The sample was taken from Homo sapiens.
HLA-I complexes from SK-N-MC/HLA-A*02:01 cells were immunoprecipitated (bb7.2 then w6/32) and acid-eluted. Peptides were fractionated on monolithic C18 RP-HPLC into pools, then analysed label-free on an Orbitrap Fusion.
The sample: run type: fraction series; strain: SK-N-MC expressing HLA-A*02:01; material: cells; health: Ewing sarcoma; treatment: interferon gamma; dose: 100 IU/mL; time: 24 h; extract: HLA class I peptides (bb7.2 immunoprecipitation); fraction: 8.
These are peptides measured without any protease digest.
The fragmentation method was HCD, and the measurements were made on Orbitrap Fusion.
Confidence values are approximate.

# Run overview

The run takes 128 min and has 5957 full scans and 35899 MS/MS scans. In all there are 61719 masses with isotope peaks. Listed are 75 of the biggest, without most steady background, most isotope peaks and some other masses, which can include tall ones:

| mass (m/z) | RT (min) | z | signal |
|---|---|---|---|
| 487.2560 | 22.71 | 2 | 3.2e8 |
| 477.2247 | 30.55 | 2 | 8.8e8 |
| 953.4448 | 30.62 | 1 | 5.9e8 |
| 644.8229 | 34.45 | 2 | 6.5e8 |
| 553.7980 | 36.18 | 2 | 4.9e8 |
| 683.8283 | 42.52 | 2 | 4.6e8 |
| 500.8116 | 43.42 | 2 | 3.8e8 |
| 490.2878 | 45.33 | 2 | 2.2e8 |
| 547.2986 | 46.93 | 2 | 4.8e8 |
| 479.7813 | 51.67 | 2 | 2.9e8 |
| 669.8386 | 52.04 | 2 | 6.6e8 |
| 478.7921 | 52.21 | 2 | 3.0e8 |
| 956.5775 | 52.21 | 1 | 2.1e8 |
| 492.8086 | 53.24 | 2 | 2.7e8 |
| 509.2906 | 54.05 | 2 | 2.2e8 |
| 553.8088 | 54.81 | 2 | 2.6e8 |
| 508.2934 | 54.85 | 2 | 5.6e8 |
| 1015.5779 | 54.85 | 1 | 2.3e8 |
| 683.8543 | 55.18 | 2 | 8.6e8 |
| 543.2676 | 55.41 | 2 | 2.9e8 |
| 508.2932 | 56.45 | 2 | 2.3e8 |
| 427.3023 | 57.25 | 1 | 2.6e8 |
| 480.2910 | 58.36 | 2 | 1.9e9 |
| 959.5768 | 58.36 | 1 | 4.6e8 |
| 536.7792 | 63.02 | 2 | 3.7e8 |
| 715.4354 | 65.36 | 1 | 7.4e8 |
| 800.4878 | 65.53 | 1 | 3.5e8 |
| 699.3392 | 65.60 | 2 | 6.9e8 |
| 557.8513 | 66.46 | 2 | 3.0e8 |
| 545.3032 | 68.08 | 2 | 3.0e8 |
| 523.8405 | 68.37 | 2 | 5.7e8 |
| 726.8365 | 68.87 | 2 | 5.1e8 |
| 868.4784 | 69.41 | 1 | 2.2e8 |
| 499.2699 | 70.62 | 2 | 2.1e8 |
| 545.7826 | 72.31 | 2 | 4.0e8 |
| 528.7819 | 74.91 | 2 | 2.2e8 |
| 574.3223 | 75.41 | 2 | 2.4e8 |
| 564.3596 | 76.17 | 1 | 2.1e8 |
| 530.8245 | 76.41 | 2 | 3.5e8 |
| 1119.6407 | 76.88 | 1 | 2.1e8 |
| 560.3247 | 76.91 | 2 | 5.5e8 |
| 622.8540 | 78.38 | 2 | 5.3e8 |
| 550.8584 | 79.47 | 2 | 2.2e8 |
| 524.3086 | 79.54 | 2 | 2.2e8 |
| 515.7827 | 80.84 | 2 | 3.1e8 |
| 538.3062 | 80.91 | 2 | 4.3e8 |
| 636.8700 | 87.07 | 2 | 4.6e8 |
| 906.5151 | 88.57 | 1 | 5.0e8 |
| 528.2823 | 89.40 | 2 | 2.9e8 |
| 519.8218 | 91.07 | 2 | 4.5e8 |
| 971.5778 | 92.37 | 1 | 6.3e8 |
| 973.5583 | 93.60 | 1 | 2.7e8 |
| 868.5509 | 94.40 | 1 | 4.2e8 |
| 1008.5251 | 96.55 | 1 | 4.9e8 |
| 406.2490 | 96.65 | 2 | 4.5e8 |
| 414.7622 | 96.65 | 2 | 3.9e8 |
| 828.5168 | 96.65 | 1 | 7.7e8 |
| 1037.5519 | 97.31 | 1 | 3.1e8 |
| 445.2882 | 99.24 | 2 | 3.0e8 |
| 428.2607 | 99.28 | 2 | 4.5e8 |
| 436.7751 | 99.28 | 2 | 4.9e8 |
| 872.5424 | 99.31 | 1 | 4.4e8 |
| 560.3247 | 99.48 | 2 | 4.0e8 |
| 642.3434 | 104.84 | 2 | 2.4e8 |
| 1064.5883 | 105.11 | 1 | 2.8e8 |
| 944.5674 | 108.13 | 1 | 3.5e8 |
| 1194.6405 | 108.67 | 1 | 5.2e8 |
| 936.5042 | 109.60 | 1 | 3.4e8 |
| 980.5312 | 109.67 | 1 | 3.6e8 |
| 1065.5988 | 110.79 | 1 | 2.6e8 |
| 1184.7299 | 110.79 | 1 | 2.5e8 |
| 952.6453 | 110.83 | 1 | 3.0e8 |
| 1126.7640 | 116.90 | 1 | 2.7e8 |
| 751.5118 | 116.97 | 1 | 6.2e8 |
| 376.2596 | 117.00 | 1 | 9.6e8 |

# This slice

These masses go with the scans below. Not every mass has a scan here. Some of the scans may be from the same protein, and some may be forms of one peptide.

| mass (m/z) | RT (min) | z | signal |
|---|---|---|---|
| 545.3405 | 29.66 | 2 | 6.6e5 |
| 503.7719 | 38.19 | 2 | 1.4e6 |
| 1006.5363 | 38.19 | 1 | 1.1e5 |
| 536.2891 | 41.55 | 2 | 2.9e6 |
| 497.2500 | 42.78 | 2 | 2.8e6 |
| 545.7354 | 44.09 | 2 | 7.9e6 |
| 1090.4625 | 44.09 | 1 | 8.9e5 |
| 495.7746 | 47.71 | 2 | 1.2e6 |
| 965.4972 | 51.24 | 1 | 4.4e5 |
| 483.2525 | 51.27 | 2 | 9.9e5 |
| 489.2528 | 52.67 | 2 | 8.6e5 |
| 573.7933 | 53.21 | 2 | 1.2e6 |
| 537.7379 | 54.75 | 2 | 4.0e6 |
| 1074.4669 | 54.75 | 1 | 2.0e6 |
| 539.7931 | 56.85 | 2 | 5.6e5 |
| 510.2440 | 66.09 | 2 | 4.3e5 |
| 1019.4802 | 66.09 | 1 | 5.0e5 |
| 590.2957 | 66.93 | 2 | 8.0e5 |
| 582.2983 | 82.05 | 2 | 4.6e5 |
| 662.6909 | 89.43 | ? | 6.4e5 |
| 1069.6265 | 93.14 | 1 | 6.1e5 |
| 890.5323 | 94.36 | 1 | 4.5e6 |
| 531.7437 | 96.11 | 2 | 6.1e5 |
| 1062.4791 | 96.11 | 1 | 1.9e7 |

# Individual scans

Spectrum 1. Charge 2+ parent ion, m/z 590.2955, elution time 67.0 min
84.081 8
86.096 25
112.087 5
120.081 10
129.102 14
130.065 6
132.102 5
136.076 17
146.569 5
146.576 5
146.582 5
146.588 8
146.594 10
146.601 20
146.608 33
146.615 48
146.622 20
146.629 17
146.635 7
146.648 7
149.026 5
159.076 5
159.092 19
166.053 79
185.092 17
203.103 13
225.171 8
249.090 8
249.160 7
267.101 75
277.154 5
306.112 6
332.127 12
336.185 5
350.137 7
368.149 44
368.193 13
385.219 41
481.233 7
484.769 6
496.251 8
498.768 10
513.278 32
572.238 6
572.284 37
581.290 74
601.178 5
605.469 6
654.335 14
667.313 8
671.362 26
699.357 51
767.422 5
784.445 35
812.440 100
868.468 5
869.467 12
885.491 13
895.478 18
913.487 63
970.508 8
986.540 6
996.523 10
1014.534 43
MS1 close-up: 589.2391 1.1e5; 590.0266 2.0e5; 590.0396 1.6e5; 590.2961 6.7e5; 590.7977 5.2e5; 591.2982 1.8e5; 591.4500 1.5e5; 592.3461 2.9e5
Peptide call: RLDQWLTTM[Oxidation]
Reliability: 0.99
Source protein: Alpha-soluble NSF attachment protein (NAPA, P54920) (or a close relative)
Explained peaks: 812.440: b6 | 166.053: y1 | 267.101: y2 | 581.290: p-H2O^2 | 913.487: b7 | 699.357: b5 | 368.149: y3 | 1014.534: b8 | 385.219: b3 | 784.445: a6 | 513.278: b4 | 671.362: a5 | 86.096: immonium L/I | 159.092: immonium W | 895.478: b7-H2O | 368.193: b3-NH3 | 885.491: a7 | 203.103: y2-CH4SO | 498.768: b8-H2O^2 | 996.523: b8-H2O | 667.313: y5 | 496.251: b4-NH3 | 249.090: y2-H2O | 350.137: y3-H2O | 481.233: y4 | 986.540: a8 | 112.087: immonium R-NH3

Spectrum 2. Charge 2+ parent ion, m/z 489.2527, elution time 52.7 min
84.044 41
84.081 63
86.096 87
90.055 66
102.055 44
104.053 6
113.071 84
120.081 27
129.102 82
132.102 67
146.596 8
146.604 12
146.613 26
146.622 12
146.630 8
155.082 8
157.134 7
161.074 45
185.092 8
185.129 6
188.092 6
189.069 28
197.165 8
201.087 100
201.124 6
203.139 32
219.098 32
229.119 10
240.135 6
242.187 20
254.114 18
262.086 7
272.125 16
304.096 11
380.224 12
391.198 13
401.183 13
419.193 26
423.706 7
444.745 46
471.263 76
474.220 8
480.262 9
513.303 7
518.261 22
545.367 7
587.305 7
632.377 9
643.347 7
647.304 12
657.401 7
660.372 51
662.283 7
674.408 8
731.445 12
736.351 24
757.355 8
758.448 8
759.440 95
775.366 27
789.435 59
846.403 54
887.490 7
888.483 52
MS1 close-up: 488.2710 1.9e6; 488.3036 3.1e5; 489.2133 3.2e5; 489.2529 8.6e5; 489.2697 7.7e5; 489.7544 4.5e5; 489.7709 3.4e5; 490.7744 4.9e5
Peptide call: GMDEKTIAL
Reliability: 0.99
Source protein: Leukocyte surface antigen CD47 (CD47, Q08722)
Explained peaks: 86.096: immonium L/I | 132.102: y1 | 84.081: immonium K-NH3 | 789.435: y7 | 846.403: b8 | 161.074: a2 | 102.055: immonium E | 84.044: immonium E-H2O | 203.139: y2 | 189.069: b2 | 775.366: b7 | 304.096: b3 | 757.355: b7-H2O | 474.220: DEKT internal | 674.408: y6 | 423.706: b8^2 | 662.283: b6 | 545.367: y5 | 104.053: immonium M | 185.129: y2-H2O

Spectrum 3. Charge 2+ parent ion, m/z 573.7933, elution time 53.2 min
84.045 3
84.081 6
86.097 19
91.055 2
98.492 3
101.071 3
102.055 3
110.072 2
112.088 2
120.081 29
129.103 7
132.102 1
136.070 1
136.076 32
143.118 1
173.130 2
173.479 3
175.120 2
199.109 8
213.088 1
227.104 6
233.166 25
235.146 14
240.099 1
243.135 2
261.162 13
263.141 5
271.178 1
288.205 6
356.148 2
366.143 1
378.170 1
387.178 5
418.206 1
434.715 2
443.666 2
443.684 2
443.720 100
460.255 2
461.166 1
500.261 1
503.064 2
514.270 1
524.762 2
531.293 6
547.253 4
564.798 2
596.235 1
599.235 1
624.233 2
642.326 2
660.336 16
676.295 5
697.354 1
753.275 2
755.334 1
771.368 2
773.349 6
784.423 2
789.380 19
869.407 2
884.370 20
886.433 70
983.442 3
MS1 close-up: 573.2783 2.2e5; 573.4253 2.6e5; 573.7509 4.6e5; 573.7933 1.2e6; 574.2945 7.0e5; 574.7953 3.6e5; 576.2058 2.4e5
Peptide call: FLPEEQDRL
Reliability: 0.99
Source protein: Kinesin-like protein KIF15 (KIF15, Q9NS87)
Explained peaks: 443.720: y7^2 | 886.433: y7 | 120.081: immonium F | 233.166: a2 | 86.097: immonium L/I | 789.380: y6 | 660.336: y5 | 261.162: b2 | 199.109: PE-CO internal | 227.104: PE internal | 531.293: y4 | 288.205: y2 | 84.045: immonium E-H2O | 102.055: immonium E | 101.071: immonium Q | 356.148: PEE internal | 642.326: y5-H2O | 771.368: y6-H2O | 434.715: y7-H2O^2 | 112.088: immonium R-NH3 | 869.407: y7-NH3 | 132.102: y1 | 271.178: y2-NH3 | 500.261: y8^2 | 514.270: y4-NH3 | 599.235: PEEQD internal | 755.334: PEEQDR internal

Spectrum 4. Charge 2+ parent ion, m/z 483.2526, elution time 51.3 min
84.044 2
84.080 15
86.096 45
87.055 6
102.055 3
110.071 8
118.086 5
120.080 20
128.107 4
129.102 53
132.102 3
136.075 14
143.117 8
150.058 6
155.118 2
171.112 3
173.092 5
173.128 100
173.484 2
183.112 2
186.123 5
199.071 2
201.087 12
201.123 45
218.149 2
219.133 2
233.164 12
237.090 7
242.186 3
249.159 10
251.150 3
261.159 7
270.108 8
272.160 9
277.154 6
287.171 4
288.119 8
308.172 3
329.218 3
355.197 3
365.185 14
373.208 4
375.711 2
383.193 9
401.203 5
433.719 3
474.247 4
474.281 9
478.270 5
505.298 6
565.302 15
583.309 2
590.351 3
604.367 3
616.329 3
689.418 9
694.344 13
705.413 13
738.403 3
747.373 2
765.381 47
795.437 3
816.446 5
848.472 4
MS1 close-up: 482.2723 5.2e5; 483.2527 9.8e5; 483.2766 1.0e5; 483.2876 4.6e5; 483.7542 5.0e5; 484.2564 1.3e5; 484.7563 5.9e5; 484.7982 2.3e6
Peptide call: SLAESIKSM
Reliability: 0.99
Source protein: N-alpha-acetyltransferase 25, NatB auxiliary subunit (NAA25, Q14CX7)
Explained peaks: 173.128: a2 | 765.381: y7 | 201.123: b2 | 86.096: immonium L/I | 565.302: y5 | 84.080: immonium K-NH3 | 365.185: y3 | 694.344: y6 | 201.087: AE internal | 383.193: y7^2 | 272.160: b3 | 270.108: AES-H2O internal | 288.119: AES internal | 237.090: y2 | 150.058: y1 | 173.092: AE-CO internal | 401.203: b4 | 478.270: y4 | 816.446: b8 | 474.247: p-H2O^2 | 373.208: a4 | 242.186: IK internal | 102.055: immonium E | 329.218: SIK internal | 84.044: immonium E-H2O | 183.112: b2-H2O | 747.373: y7-H2O | 583.309: b6-H2O

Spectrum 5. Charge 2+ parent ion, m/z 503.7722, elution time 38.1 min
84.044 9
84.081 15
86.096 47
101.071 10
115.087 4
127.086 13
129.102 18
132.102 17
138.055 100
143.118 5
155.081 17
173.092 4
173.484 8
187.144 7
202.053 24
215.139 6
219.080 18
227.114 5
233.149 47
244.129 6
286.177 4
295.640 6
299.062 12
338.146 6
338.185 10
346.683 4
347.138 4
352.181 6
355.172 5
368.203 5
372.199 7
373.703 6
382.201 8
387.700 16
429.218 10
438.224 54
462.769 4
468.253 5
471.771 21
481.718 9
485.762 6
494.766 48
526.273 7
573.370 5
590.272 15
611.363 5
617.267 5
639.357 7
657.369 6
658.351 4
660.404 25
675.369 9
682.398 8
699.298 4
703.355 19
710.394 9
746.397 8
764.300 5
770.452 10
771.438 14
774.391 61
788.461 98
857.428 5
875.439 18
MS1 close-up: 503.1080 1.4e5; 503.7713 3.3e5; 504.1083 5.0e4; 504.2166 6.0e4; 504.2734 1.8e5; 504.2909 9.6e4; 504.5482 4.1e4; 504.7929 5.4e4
Peptide call: AM[Oxidation]QSRLATL
Reliability: 0.99
Source protein: Charged multivesicular body protein 3 (CHMP3, Q9Y3E7)
Explained peaks: 788.461: y7 | 774.391: b7 | 438.224: b8^2 | 494.766: p-H2O^2 | 86.096: immonium L/I | 233.149: y2 | 660.404: y6 | 471.771: p-CH4SO^2 | 703.355: b6 | 219.080: b2 | 875.439: b8 | 132.102: y1 | 155.081: b2-CH4SO | 387.700: b7^2 | 590.272: b5 | 771.438: y7-NH3 | 770.452: y7-H2O | 429.218: b8-H2O^2 | 101.071: immonium Q | 710.394: b7-CH4SO | 84.044: immonium Q-NH3 | 746.397: a7 | 526.273: b5-CH4SO | 372.199: QSR internal | 639.357: b6-CH4SO | 295.640: b5^2 | 352.181: b6^2 | 215.139: y2-H2O | 468.253: y8^2 | 857.428: b8-H2O | 573.370: y5 | 173.092: AT internal | 286.177: y3-H2O | 347.138: b3

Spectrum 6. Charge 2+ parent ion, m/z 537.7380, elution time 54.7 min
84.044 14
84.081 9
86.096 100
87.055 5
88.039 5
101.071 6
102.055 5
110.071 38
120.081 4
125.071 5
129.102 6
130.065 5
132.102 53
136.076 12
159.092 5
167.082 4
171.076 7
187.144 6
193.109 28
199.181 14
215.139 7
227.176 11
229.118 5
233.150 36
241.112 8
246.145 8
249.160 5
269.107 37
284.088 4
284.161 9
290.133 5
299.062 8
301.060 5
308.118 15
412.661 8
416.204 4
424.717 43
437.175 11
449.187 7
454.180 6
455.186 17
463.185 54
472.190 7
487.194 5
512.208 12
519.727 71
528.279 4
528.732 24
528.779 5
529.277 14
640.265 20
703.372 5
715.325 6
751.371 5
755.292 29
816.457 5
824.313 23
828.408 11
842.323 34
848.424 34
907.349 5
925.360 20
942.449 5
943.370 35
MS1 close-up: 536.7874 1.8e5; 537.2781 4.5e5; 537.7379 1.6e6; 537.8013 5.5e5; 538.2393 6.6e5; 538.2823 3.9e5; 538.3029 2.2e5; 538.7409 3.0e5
Peptide call: HMWGQDSTL
Reliability: 0.99
Source protein: Zinc finger protein with KRAB and SCAN domains 1 (ZKSCAN1, P17029)
Explained peaks: 86.096: immonium L/I | 463.185: b8-H2O^2 | 132.102: y1 | 110.071: immonium H | 269.107: b2 | 233.150: y2 | 943.370: b8 | 842.323: b7 | 755.292: b6 | 528.732: p-H2O^2 | 824.313: b7-H2O | 640.265: b5 | 925.360: b8-H2O | 455.186: b3 | 84.044: immonium Q-NH3 | 512.208: b4 | 437.175: b3-H2O | 412.661: b7-H2O^2 | 241.112: a2 | 472.190: b8^2 | 215.139: y2-H2O | 101.071: immonium Q | 159.092: immonium W | 88.039: immonium D | 487.194: WGQD internal

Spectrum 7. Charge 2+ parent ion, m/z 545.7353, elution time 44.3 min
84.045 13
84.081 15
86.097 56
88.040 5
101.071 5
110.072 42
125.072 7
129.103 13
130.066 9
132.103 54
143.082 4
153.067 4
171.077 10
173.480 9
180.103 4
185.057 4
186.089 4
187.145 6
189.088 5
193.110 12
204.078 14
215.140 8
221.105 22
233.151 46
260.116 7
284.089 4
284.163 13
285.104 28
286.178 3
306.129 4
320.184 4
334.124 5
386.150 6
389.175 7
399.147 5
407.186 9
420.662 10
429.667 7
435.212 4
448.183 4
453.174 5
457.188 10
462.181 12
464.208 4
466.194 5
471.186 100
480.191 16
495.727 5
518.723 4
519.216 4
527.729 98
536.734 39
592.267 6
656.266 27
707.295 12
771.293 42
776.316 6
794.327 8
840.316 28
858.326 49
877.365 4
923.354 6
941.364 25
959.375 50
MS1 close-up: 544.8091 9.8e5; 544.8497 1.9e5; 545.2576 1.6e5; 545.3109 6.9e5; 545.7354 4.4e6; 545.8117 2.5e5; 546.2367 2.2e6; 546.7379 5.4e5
Against scan 6, this peptide measures about 15.99 Da heavier. The peaks in common include scan 6's y1 and y2. Moved by the same mass: scan 6's b2 to 285.104, b3 to 471.186, b5 to 656.266, b6 to 771.293, b7 to 858.326.
Peptide call: HM[Oxidation]WGQDSTL
Reliability: 0.99
Source protein: Zinc finger protein with KRAB and SCAN domains 1 (ZKSCAN1, P17029)
Explained peaks: 471.186: b3 | 86.097: immonium L/I | 132.103: y1 | 959.375: b8 | 858.326: b7 | 233.151: y2 | 771.293: b6 | 110.072: immonium H | 536.734: p-H2O^2 | 840.316: b7-H2O | 285.104: b2 | 656.266: b5 | 941.364: b8-H2O | 221.105: b2-CH4SO | 480.191: b8^2 | 84.045: immonium Q-NH3 | 707.295: b6-CH4SO | 420.662: b7-H2O^2 | 171.077: ST-H2O internal | 407.186: b3-CH4SO | 215.140: y2-H2O | 794.327: b7-CH4SO | 429.667: b7^2 | 592.267: b5-CH4SO | 386.150: b6^2 | 189.088: ST internal | 101.071: immonium Q | 453.174: b3-H2O | 334.124: M[Oxidation]W internal | 88.040: immonium D | 435.212: y4 | 464.208: b4-CH4SO | 306.129: M[Oxidation]W-CO internal | 320.184: y3 | 186.089: GQ internal

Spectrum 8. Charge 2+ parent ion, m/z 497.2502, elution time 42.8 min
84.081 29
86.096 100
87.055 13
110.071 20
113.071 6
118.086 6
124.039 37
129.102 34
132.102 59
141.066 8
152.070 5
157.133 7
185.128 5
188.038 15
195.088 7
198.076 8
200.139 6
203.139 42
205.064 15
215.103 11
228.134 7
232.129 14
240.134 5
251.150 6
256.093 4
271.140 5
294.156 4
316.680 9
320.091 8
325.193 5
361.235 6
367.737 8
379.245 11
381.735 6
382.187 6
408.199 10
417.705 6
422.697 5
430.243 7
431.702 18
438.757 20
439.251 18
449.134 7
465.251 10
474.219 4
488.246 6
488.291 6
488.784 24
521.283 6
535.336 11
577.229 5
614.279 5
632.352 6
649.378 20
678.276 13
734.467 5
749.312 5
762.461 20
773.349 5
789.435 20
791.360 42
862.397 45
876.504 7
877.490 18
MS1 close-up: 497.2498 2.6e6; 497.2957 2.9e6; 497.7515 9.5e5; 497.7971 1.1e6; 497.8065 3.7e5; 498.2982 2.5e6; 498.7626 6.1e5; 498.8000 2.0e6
Against scan 2, the neutral mass is about 16.00 Da heavier. Shared peaks include scan 2's y1, y2 and y7. Shifted by that mass: that scan's b2 to 205.064, b3 to 320.091, b6 to 678.276, b7 to 791.360, b8 to 862.397.
Peptide call: GM[Oxidation]DEKTIAL
Reliability: 0.99
Source protein: Leukocyte surface antigen CD47 (CD47, Q08722)
Explained peaks: 86.096: immonium L/I | 132.102: y1 | 862.397: b8 | 791.360: b7 | 203.139: y2 | 84.081: immonium K-NH3 | 789.435: y7 | 431.702: b8^2 | 205.064: b2 | 678.276: b6 | 465.251: p-CH4SO^2 | 320.091: b3 | 141.066: b2-CH4SO | 449.134: b4 | 488.246: p-H2O^2 | 773.349: b7-H2O | 577.229: b5 | 614.279: b6-CH4SO | 185.128: y2-H2O | 422.697: b8-H2O^2 | 474.219: DEKT internal | 256.093: b3-CH4SO

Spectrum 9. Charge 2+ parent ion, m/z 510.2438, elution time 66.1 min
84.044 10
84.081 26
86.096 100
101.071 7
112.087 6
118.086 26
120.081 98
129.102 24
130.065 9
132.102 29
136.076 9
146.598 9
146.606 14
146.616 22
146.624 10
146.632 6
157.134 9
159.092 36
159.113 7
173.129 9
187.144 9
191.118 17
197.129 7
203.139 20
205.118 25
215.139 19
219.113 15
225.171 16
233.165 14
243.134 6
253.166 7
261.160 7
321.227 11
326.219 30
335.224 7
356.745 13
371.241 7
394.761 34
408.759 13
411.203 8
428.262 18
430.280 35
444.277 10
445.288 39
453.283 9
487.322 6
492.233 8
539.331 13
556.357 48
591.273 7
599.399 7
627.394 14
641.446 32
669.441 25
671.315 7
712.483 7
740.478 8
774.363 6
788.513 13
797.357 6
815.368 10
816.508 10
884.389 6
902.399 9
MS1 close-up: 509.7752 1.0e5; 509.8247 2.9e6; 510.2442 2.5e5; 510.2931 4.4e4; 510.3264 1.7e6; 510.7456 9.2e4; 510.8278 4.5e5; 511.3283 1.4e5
Peptide call: ELWGGQGSSV
Reliability: 0.99
Source protein: Zinc finger protein 212 (ZNF212, Q9UDV6)
Explained peaks: 86.096: immonium L/I | 159.092: immonium W | 118.086: y1 | 205.118: y2 | 215.139: a2 | 815.368: b8 | 84.044: immonium E-H2O | 902.399: b9 | 411.203: b3-H2O | 591.273: y7 | 671.315: b6 | 101.071: immonium Q | 884.389: b9-H2O | 243.134: b2 | 797.357: b8-H2O

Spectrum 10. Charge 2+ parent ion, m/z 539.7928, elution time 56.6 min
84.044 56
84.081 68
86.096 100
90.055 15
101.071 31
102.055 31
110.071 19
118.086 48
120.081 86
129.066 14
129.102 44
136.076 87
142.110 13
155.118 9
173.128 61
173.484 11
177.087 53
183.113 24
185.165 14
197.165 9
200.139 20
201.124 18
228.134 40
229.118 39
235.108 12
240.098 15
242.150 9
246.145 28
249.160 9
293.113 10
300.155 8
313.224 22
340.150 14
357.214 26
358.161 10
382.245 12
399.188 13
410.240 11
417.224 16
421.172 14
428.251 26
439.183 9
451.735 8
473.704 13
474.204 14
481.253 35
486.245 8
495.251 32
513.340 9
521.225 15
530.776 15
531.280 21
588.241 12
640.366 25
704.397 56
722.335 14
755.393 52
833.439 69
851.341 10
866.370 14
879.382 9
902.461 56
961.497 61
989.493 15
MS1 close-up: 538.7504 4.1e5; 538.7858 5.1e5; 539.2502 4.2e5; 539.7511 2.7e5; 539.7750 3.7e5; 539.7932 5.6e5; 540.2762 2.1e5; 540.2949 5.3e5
Peptide call: KAIDIYEQV
Reliability: 0.99
Source protein: Alpha-soluble NSF attachment protein (NAPA, P54920)
Explained peaks: 86.096: immonium L/I | 136.076: immonium Y | 833.439: b7 | 84.081: immonium K-NH3 | 961.497: b8 | 704.397: b6 | 84.044: immonium E-H2O | 118.086: y1 | 228.134: y2-H2O | 229.118: y2-NH3 | 481.253: b8^2 | 102.055: immonium E | 101.071: immonium Q | 246.145: y2 | 428.251: b4 | 183.113: b2-NH3 | 313.224: b3 | 531.280: p-NH3^2 | 200.139: b2 | 417.224: b7^2 | 521.225: y4-NH3 | 421.172: YEQ internal | 410.240: b4-H2O | 358.161: y3-NH3 | 300.155: AID internal

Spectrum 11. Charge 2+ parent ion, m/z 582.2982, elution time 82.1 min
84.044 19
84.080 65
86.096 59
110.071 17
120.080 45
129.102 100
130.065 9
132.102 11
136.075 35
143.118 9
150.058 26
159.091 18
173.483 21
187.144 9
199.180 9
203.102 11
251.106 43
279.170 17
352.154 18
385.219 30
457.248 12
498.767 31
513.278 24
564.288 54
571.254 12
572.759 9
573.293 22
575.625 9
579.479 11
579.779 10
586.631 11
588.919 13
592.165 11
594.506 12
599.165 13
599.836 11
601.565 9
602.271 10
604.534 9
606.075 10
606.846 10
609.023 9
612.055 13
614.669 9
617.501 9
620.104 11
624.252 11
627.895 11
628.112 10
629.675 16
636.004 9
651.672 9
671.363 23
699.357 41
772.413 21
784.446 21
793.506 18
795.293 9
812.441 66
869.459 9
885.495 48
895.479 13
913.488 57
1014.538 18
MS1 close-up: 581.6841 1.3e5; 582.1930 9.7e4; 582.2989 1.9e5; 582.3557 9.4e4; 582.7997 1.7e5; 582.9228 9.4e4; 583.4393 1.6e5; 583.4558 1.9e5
Relative to scan 1, the neutral mass is about 15.99 Da lighter. Shared peaks include that scan's b3, b4, b5, b6, b7 and b8. Shifted by that mass: scan 1's y1 to 150.058, y2 to 251.106, y3 to 352.154.
Peptide call: RLDQWLTTM
Reliability: 0.99
Source protein: Alpha-soluble NSF attachment protein (NAPA, P54920) (or a close relative)
Explained peaks: 812.441: b6 | 86.096: immonium L/I | 913.488: b7 | 885.495: a7 | 251.106: y2 | 699.357: b5 | 498.767: b8-H2O^2 | 385.219: b3 | 150.058: y1 | 513.278: b4 | 671.363: a5 | 573.293: p-H2O^2 | 784.446: a6 | 84.044: immonium Q-NH3 | 352.154: y3 | 159.091: immonium W | 1014.538: b8 | 895.479: b7-H2O | 457.248: b7^2

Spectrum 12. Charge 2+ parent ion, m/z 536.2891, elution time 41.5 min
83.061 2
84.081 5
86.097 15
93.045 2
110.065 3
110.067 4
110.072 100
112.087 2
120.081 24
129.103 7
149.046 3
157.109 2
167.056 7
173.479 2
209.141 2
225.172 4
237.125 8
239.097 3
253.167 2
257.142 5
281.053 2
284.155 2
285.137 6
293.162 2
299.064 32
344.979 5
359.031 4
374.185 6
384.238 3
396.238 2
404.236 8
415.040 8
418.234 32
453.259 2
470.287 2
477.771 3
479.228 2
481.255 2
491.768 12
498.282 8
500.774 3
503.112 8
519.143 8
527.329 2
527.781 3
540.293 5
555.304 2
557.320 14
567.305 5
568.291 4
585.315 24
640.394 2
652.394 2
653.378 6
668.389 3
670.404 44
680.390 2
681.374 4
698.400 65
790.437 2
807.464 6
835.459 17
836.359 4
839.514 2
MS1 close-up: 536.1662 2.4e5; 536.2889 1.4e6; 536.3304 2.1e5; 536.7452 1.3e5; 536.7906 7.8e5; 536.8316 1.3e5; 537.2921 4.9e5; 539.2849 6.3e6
Peptide call: RLNNSLHFA
Reliability: 0.99
Source protein: N-alpha-acetyltransferase 25, NatB auxiliary subunit (NAA25, Q14CX7)
Explained peaks: 110.072: immonium H | 698.400: b6 | 670.404: a6 | 418.234: b7^2 | 585.315: b5 | 120.081: immonium F | 835.459: b7 | 86.097: immonium L/I | 557.320: a5 | 491.768: b8^2 | 498.282: b4 | 237.125: y2 | 807.464: a7 | 285.137: HF internal | 374.185: y3 | 567.305: b5-H2O | 257.142: HF-CO internal | 568.291: b5-NH3 | 681.374: b6-NH3 | 384.238: b3 | 527.781: p-NH3^2 | 284.155: b5-H2O^2 | 253.167: b2-NH3 | 293.162: b5^2 | 481.255: b4-NH3 | 680.390: b6-H2O | 112.087: immonium R-NH3 | 470.287: a4

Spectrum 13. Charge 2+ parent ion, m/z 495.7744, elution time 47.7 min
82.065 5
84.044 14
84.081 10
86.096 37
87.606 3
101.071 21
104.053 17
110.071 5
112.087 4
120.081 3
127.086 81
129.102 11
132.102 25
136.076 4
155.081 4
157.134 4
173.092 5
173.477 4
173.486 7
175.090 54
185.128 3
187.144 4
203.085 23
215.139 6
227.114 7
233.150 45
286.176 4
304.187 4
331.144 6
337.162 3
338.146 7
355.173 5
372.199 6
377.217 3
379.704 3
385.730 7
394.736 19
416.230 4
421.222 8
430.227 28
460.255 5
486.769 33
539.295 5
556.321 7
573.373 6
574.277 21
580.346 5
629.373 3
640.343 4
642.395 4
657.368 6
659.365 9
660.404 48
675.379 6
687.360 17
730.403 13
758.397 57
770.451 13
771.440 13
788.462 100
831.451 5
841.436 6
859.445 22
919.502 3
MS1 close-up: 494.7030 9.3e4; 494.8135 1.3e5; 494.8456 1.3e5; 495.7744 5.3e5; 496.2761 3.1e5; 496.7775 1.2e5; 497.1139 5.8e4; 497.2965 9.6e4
Against scan 5, this peptide measures about 16.00 Da lighter. Recurring here: scan 5's y1, y2, y5, y6 and y7. Shifted by that mass: scan 5's b2 to 203.085, b3 to 331.144, b5 to 574.277, b6 to 687.360, b7 to 758.397.
Peptide call: AMQSRLATL
Reliability: 0.99
Source protein: Charged multivesicular body protein 3 (CHMP3, Q9Y3E7)
Explained peaks: 788.462: y7 | 758.397: b7 | 175.090: a2 | 660.404: y6 | 233.150: y2 | 86.096: immonium L/I | 486.769: p-H2O^2 | 430.227: b8^2 | 132.102: y1 | 203.085: b2 | 859.445: b8 | 574.277: b5 | 101.071: immonium Q | 394.736: y7^2 | 104.053: immonium M | 687.360: b6 | 84.044: immonium Q-NH3 | 730.403: a7 | 771.440: y7-NH3 | 770.451: y7-H2O | 659.365: a6 | 421.222: b8-H2O^2 | 385.730: y7-H2O^2 | 331.144: b3 | 841.436: b8-H2O | 573.373: y5 | 372.199: QSR internal | 215.139: y2-H2O | 173.092: AT internal | 831.451: a8 | 460.255: y8^2 | 157.134: LA-CO internal | 642.395: y6-H2O | 286.176: y3-H2O | 304.187: y3 | 112.087: immonium R-NH3 | 155.081: AT-H2O internal | 919.502: y8 | 379.704: b7^2 | 185.128: LA internal

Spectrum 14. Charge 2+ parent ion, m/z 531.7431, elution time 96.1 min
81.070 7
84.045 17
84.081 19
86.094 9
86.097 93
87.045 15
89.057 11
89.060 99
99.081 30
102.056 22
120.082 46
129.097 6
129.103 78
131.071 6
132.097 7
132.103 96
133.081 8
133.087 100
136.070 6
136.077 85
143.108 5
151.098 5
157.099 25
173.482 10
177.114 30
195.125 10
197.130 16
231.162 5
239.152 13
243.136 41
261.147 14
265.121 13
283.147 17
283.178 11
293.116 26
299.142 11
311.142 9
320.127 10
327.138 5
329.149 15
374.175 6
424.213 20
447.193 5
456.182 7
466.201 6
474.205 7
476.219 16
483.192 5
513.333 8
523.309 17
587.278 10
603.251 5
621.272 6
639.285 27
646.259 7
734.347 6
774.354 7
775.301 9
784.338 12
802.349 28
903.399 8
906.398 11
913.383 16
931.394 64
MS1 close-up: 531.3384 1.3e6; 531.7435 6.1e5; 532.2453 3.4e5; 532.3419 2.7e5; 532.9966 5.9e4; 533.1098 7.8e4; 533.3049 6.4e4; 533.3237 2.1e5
Peptide call: GVGDFYYEL
Reliability: 0.99
Source protein: Vacuolar-sorting protein SNF8 (SNF8, Q96H20)
Explained peaks: 132.103: y1 | 86.097: immonium L/I | 136.077: immonium Y | 129.103: a2 | 931.394: b8 | 120.082: immonium F | 243.136: y2-H2O | 802.349: b7 | 639.285: b6 | 293.116: YE internal | 157.099: b2 | 102.056: immonium E | 424.213: y3 | 84.045: immonium E-H2O | 913.383: b8-H2O | 476.219: b5 | 329.149: b4 | 261.147: y2 | 265.121: YE-CO internal | 784.338: b7-H2O | 299.142: YY-CO internal | 906.398: y7 | 320.127: GDF internal | 587.278: y4 | 311.142: b4-H2O | 903.399: a8 | 774.354: a7 | 456.182: YYE internal | 474.205: FYY internal | 734.347: y5 | 621.272: b6-H2O | 603.251: FYYE internal | 327.138: YY internal | 483.192: GDFY internal

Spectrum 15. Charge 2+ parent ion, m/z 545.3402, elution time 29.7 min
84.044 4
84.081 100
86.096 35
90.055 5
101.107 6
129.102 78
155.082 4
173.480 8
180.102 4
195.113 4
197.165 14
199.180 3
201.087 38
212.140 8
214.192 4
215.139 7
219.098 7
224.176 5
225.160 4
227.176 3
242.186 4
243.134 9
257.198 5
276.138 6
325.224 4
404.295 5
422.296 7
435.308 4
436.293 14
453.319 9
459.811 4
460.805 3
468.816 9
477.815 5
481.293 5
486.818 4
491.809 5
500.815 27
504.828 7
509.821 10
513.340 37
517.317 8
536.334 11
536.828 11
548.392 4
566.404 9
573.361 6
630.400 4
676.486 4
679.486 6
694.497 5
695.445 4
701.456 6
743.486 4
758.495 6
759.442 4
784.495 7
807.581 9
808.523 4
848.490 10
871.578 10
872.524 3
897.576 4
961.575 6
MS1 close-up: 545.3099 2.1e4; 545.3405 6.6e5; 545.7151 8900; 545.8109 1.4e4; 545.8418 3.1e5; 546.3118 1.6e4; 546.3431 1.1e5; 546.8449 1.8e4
Peptide call: KLM[Oxidation]KKLLEA
Reliability: 0.99
Source protein: Alpha-soluble NSF attachment protein (NAPA, P54920)
Explained peaks: 84.081: immonium K-NH3 | 201.087: y2-H2O | 513.340: p-CH4SO^2 | 86.096: immonium L/I | 500.815: b8^2 | 436.293: b7^2 | 536.334: p-H2O^2 | 536.828: p-NH3^2 | 848.490: y7 | 871.578: b7 | 807.581: b7-CH4SO | 453.319: b4-CH4SO | 517.317: b4 | 784.495: y7-CH4SO | 219.098: y2 | 101.107: a1 | 758.495: b6 | 961.575: y8 | 573.361: y5 | 701.456: y6 | 481.293: y8^2 | 694.497: b6-CH4SO | 90.055: y1 | 491.809: b8-H2O^2 | 224.176: b2-H2O | 242.186: b2 | 897.576: y8-CH4SO | 325.224: b3-CH4SO | 84.044: immonium E-H2O | 214.192: a2 | 225.160: b2-NH3

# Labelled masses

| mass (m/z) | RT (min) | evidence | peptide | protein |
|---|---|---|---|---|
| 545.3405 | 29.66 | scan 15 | KLM[Oxidation]KKLLEA | NAPA |
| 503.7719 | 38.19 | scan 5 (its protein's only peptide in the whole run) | AM[Oxidation]QSRLATL | CHMP3 (rests on one peptide) |
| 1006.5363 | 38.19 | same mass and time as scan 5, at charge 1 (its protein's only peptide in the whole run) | AM[Oxidation]QSRLATL | CHMP3 (rests on one peptide) |
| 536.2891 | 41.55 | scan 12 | RLNNSLHFA | NAA25 |
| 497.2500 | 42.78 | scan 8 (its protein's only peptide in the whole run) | GM[Oxidation]DEKTIAL | CD47 (rests on one peptide) |
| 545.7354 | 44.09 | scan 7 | HM[Oxidation]WGQDSTL | ZKSCAN1 |
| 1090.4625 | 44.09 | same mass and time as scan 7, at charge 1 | HM[Oxidation]WGQDSTL | ZKSCAN1 |
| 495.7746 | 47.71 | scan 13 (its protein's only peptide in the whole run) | AMQSRLATL | CHMP3 (rests on one peptide) |
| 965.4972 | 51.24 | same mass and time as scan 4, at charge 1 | SLAESIKSM | NAA25 |
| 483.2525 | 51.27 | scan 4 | SLAESIKSM | NAA25 |
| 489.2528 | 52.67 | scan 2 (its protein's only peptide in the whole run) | GMDEKTIAL | CD47 (rests on one peptide) |
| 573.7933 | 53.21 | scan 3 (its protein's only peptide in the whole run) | FLPEEQDRL | KIF15 (rests on one peptide) |
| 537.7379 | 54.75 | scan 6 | HMWGQDSTL | ZKSCAN1 |
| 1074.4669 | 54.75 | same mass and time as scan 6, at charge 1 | HMWGQDSTL | ZKSCAN1 |
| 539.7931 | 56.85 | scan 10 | KAIDIYEQV | NAPA |
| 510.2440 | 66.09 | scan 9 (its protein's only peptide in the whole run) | ELWGGQGSSV | ZNF212 (rests on one peptide) |
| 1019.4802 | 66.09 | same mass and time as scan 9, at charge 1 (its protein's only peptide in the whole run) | ELWGGQGSSV | ZNF212 (rests on one peptide) |
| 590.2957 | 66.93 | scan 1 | RLDQWLTTM[Oxidation] | NAPA (or a close relative) |
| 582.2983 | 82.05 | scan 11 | RLDQWLTTM | NAPA (or a close relative) |
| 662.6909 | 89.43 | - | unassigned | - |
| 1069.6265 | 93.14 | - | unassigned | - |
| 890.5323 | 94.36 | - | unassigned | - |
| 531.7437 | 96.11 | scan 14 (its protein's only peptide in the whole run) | GVGDFYYEL | SNF8 (rests on one peptide) |
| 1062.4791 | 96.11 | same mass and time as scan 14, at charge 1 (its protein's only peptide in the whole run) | GVGDFYYEL | SNF8 (rests on one peptide) |

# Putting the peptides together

- Scans 1, 10, 11 and 15: 3 peptides of Alpha-soluble NSF attachment protein (NAPA, P54920). These scans cover residues 180-188, 242-250 and 271-279 of its 295 residues. 1 of the peptides could also come from a close relative.
- Scans 4 and 12: 2 peptides of N-alpha-acetyltransferase 25, NatB auxiliary subunit (NAA25, Q14CX7). These scans cover residues 602-610 and 630-638 of its 972 residues.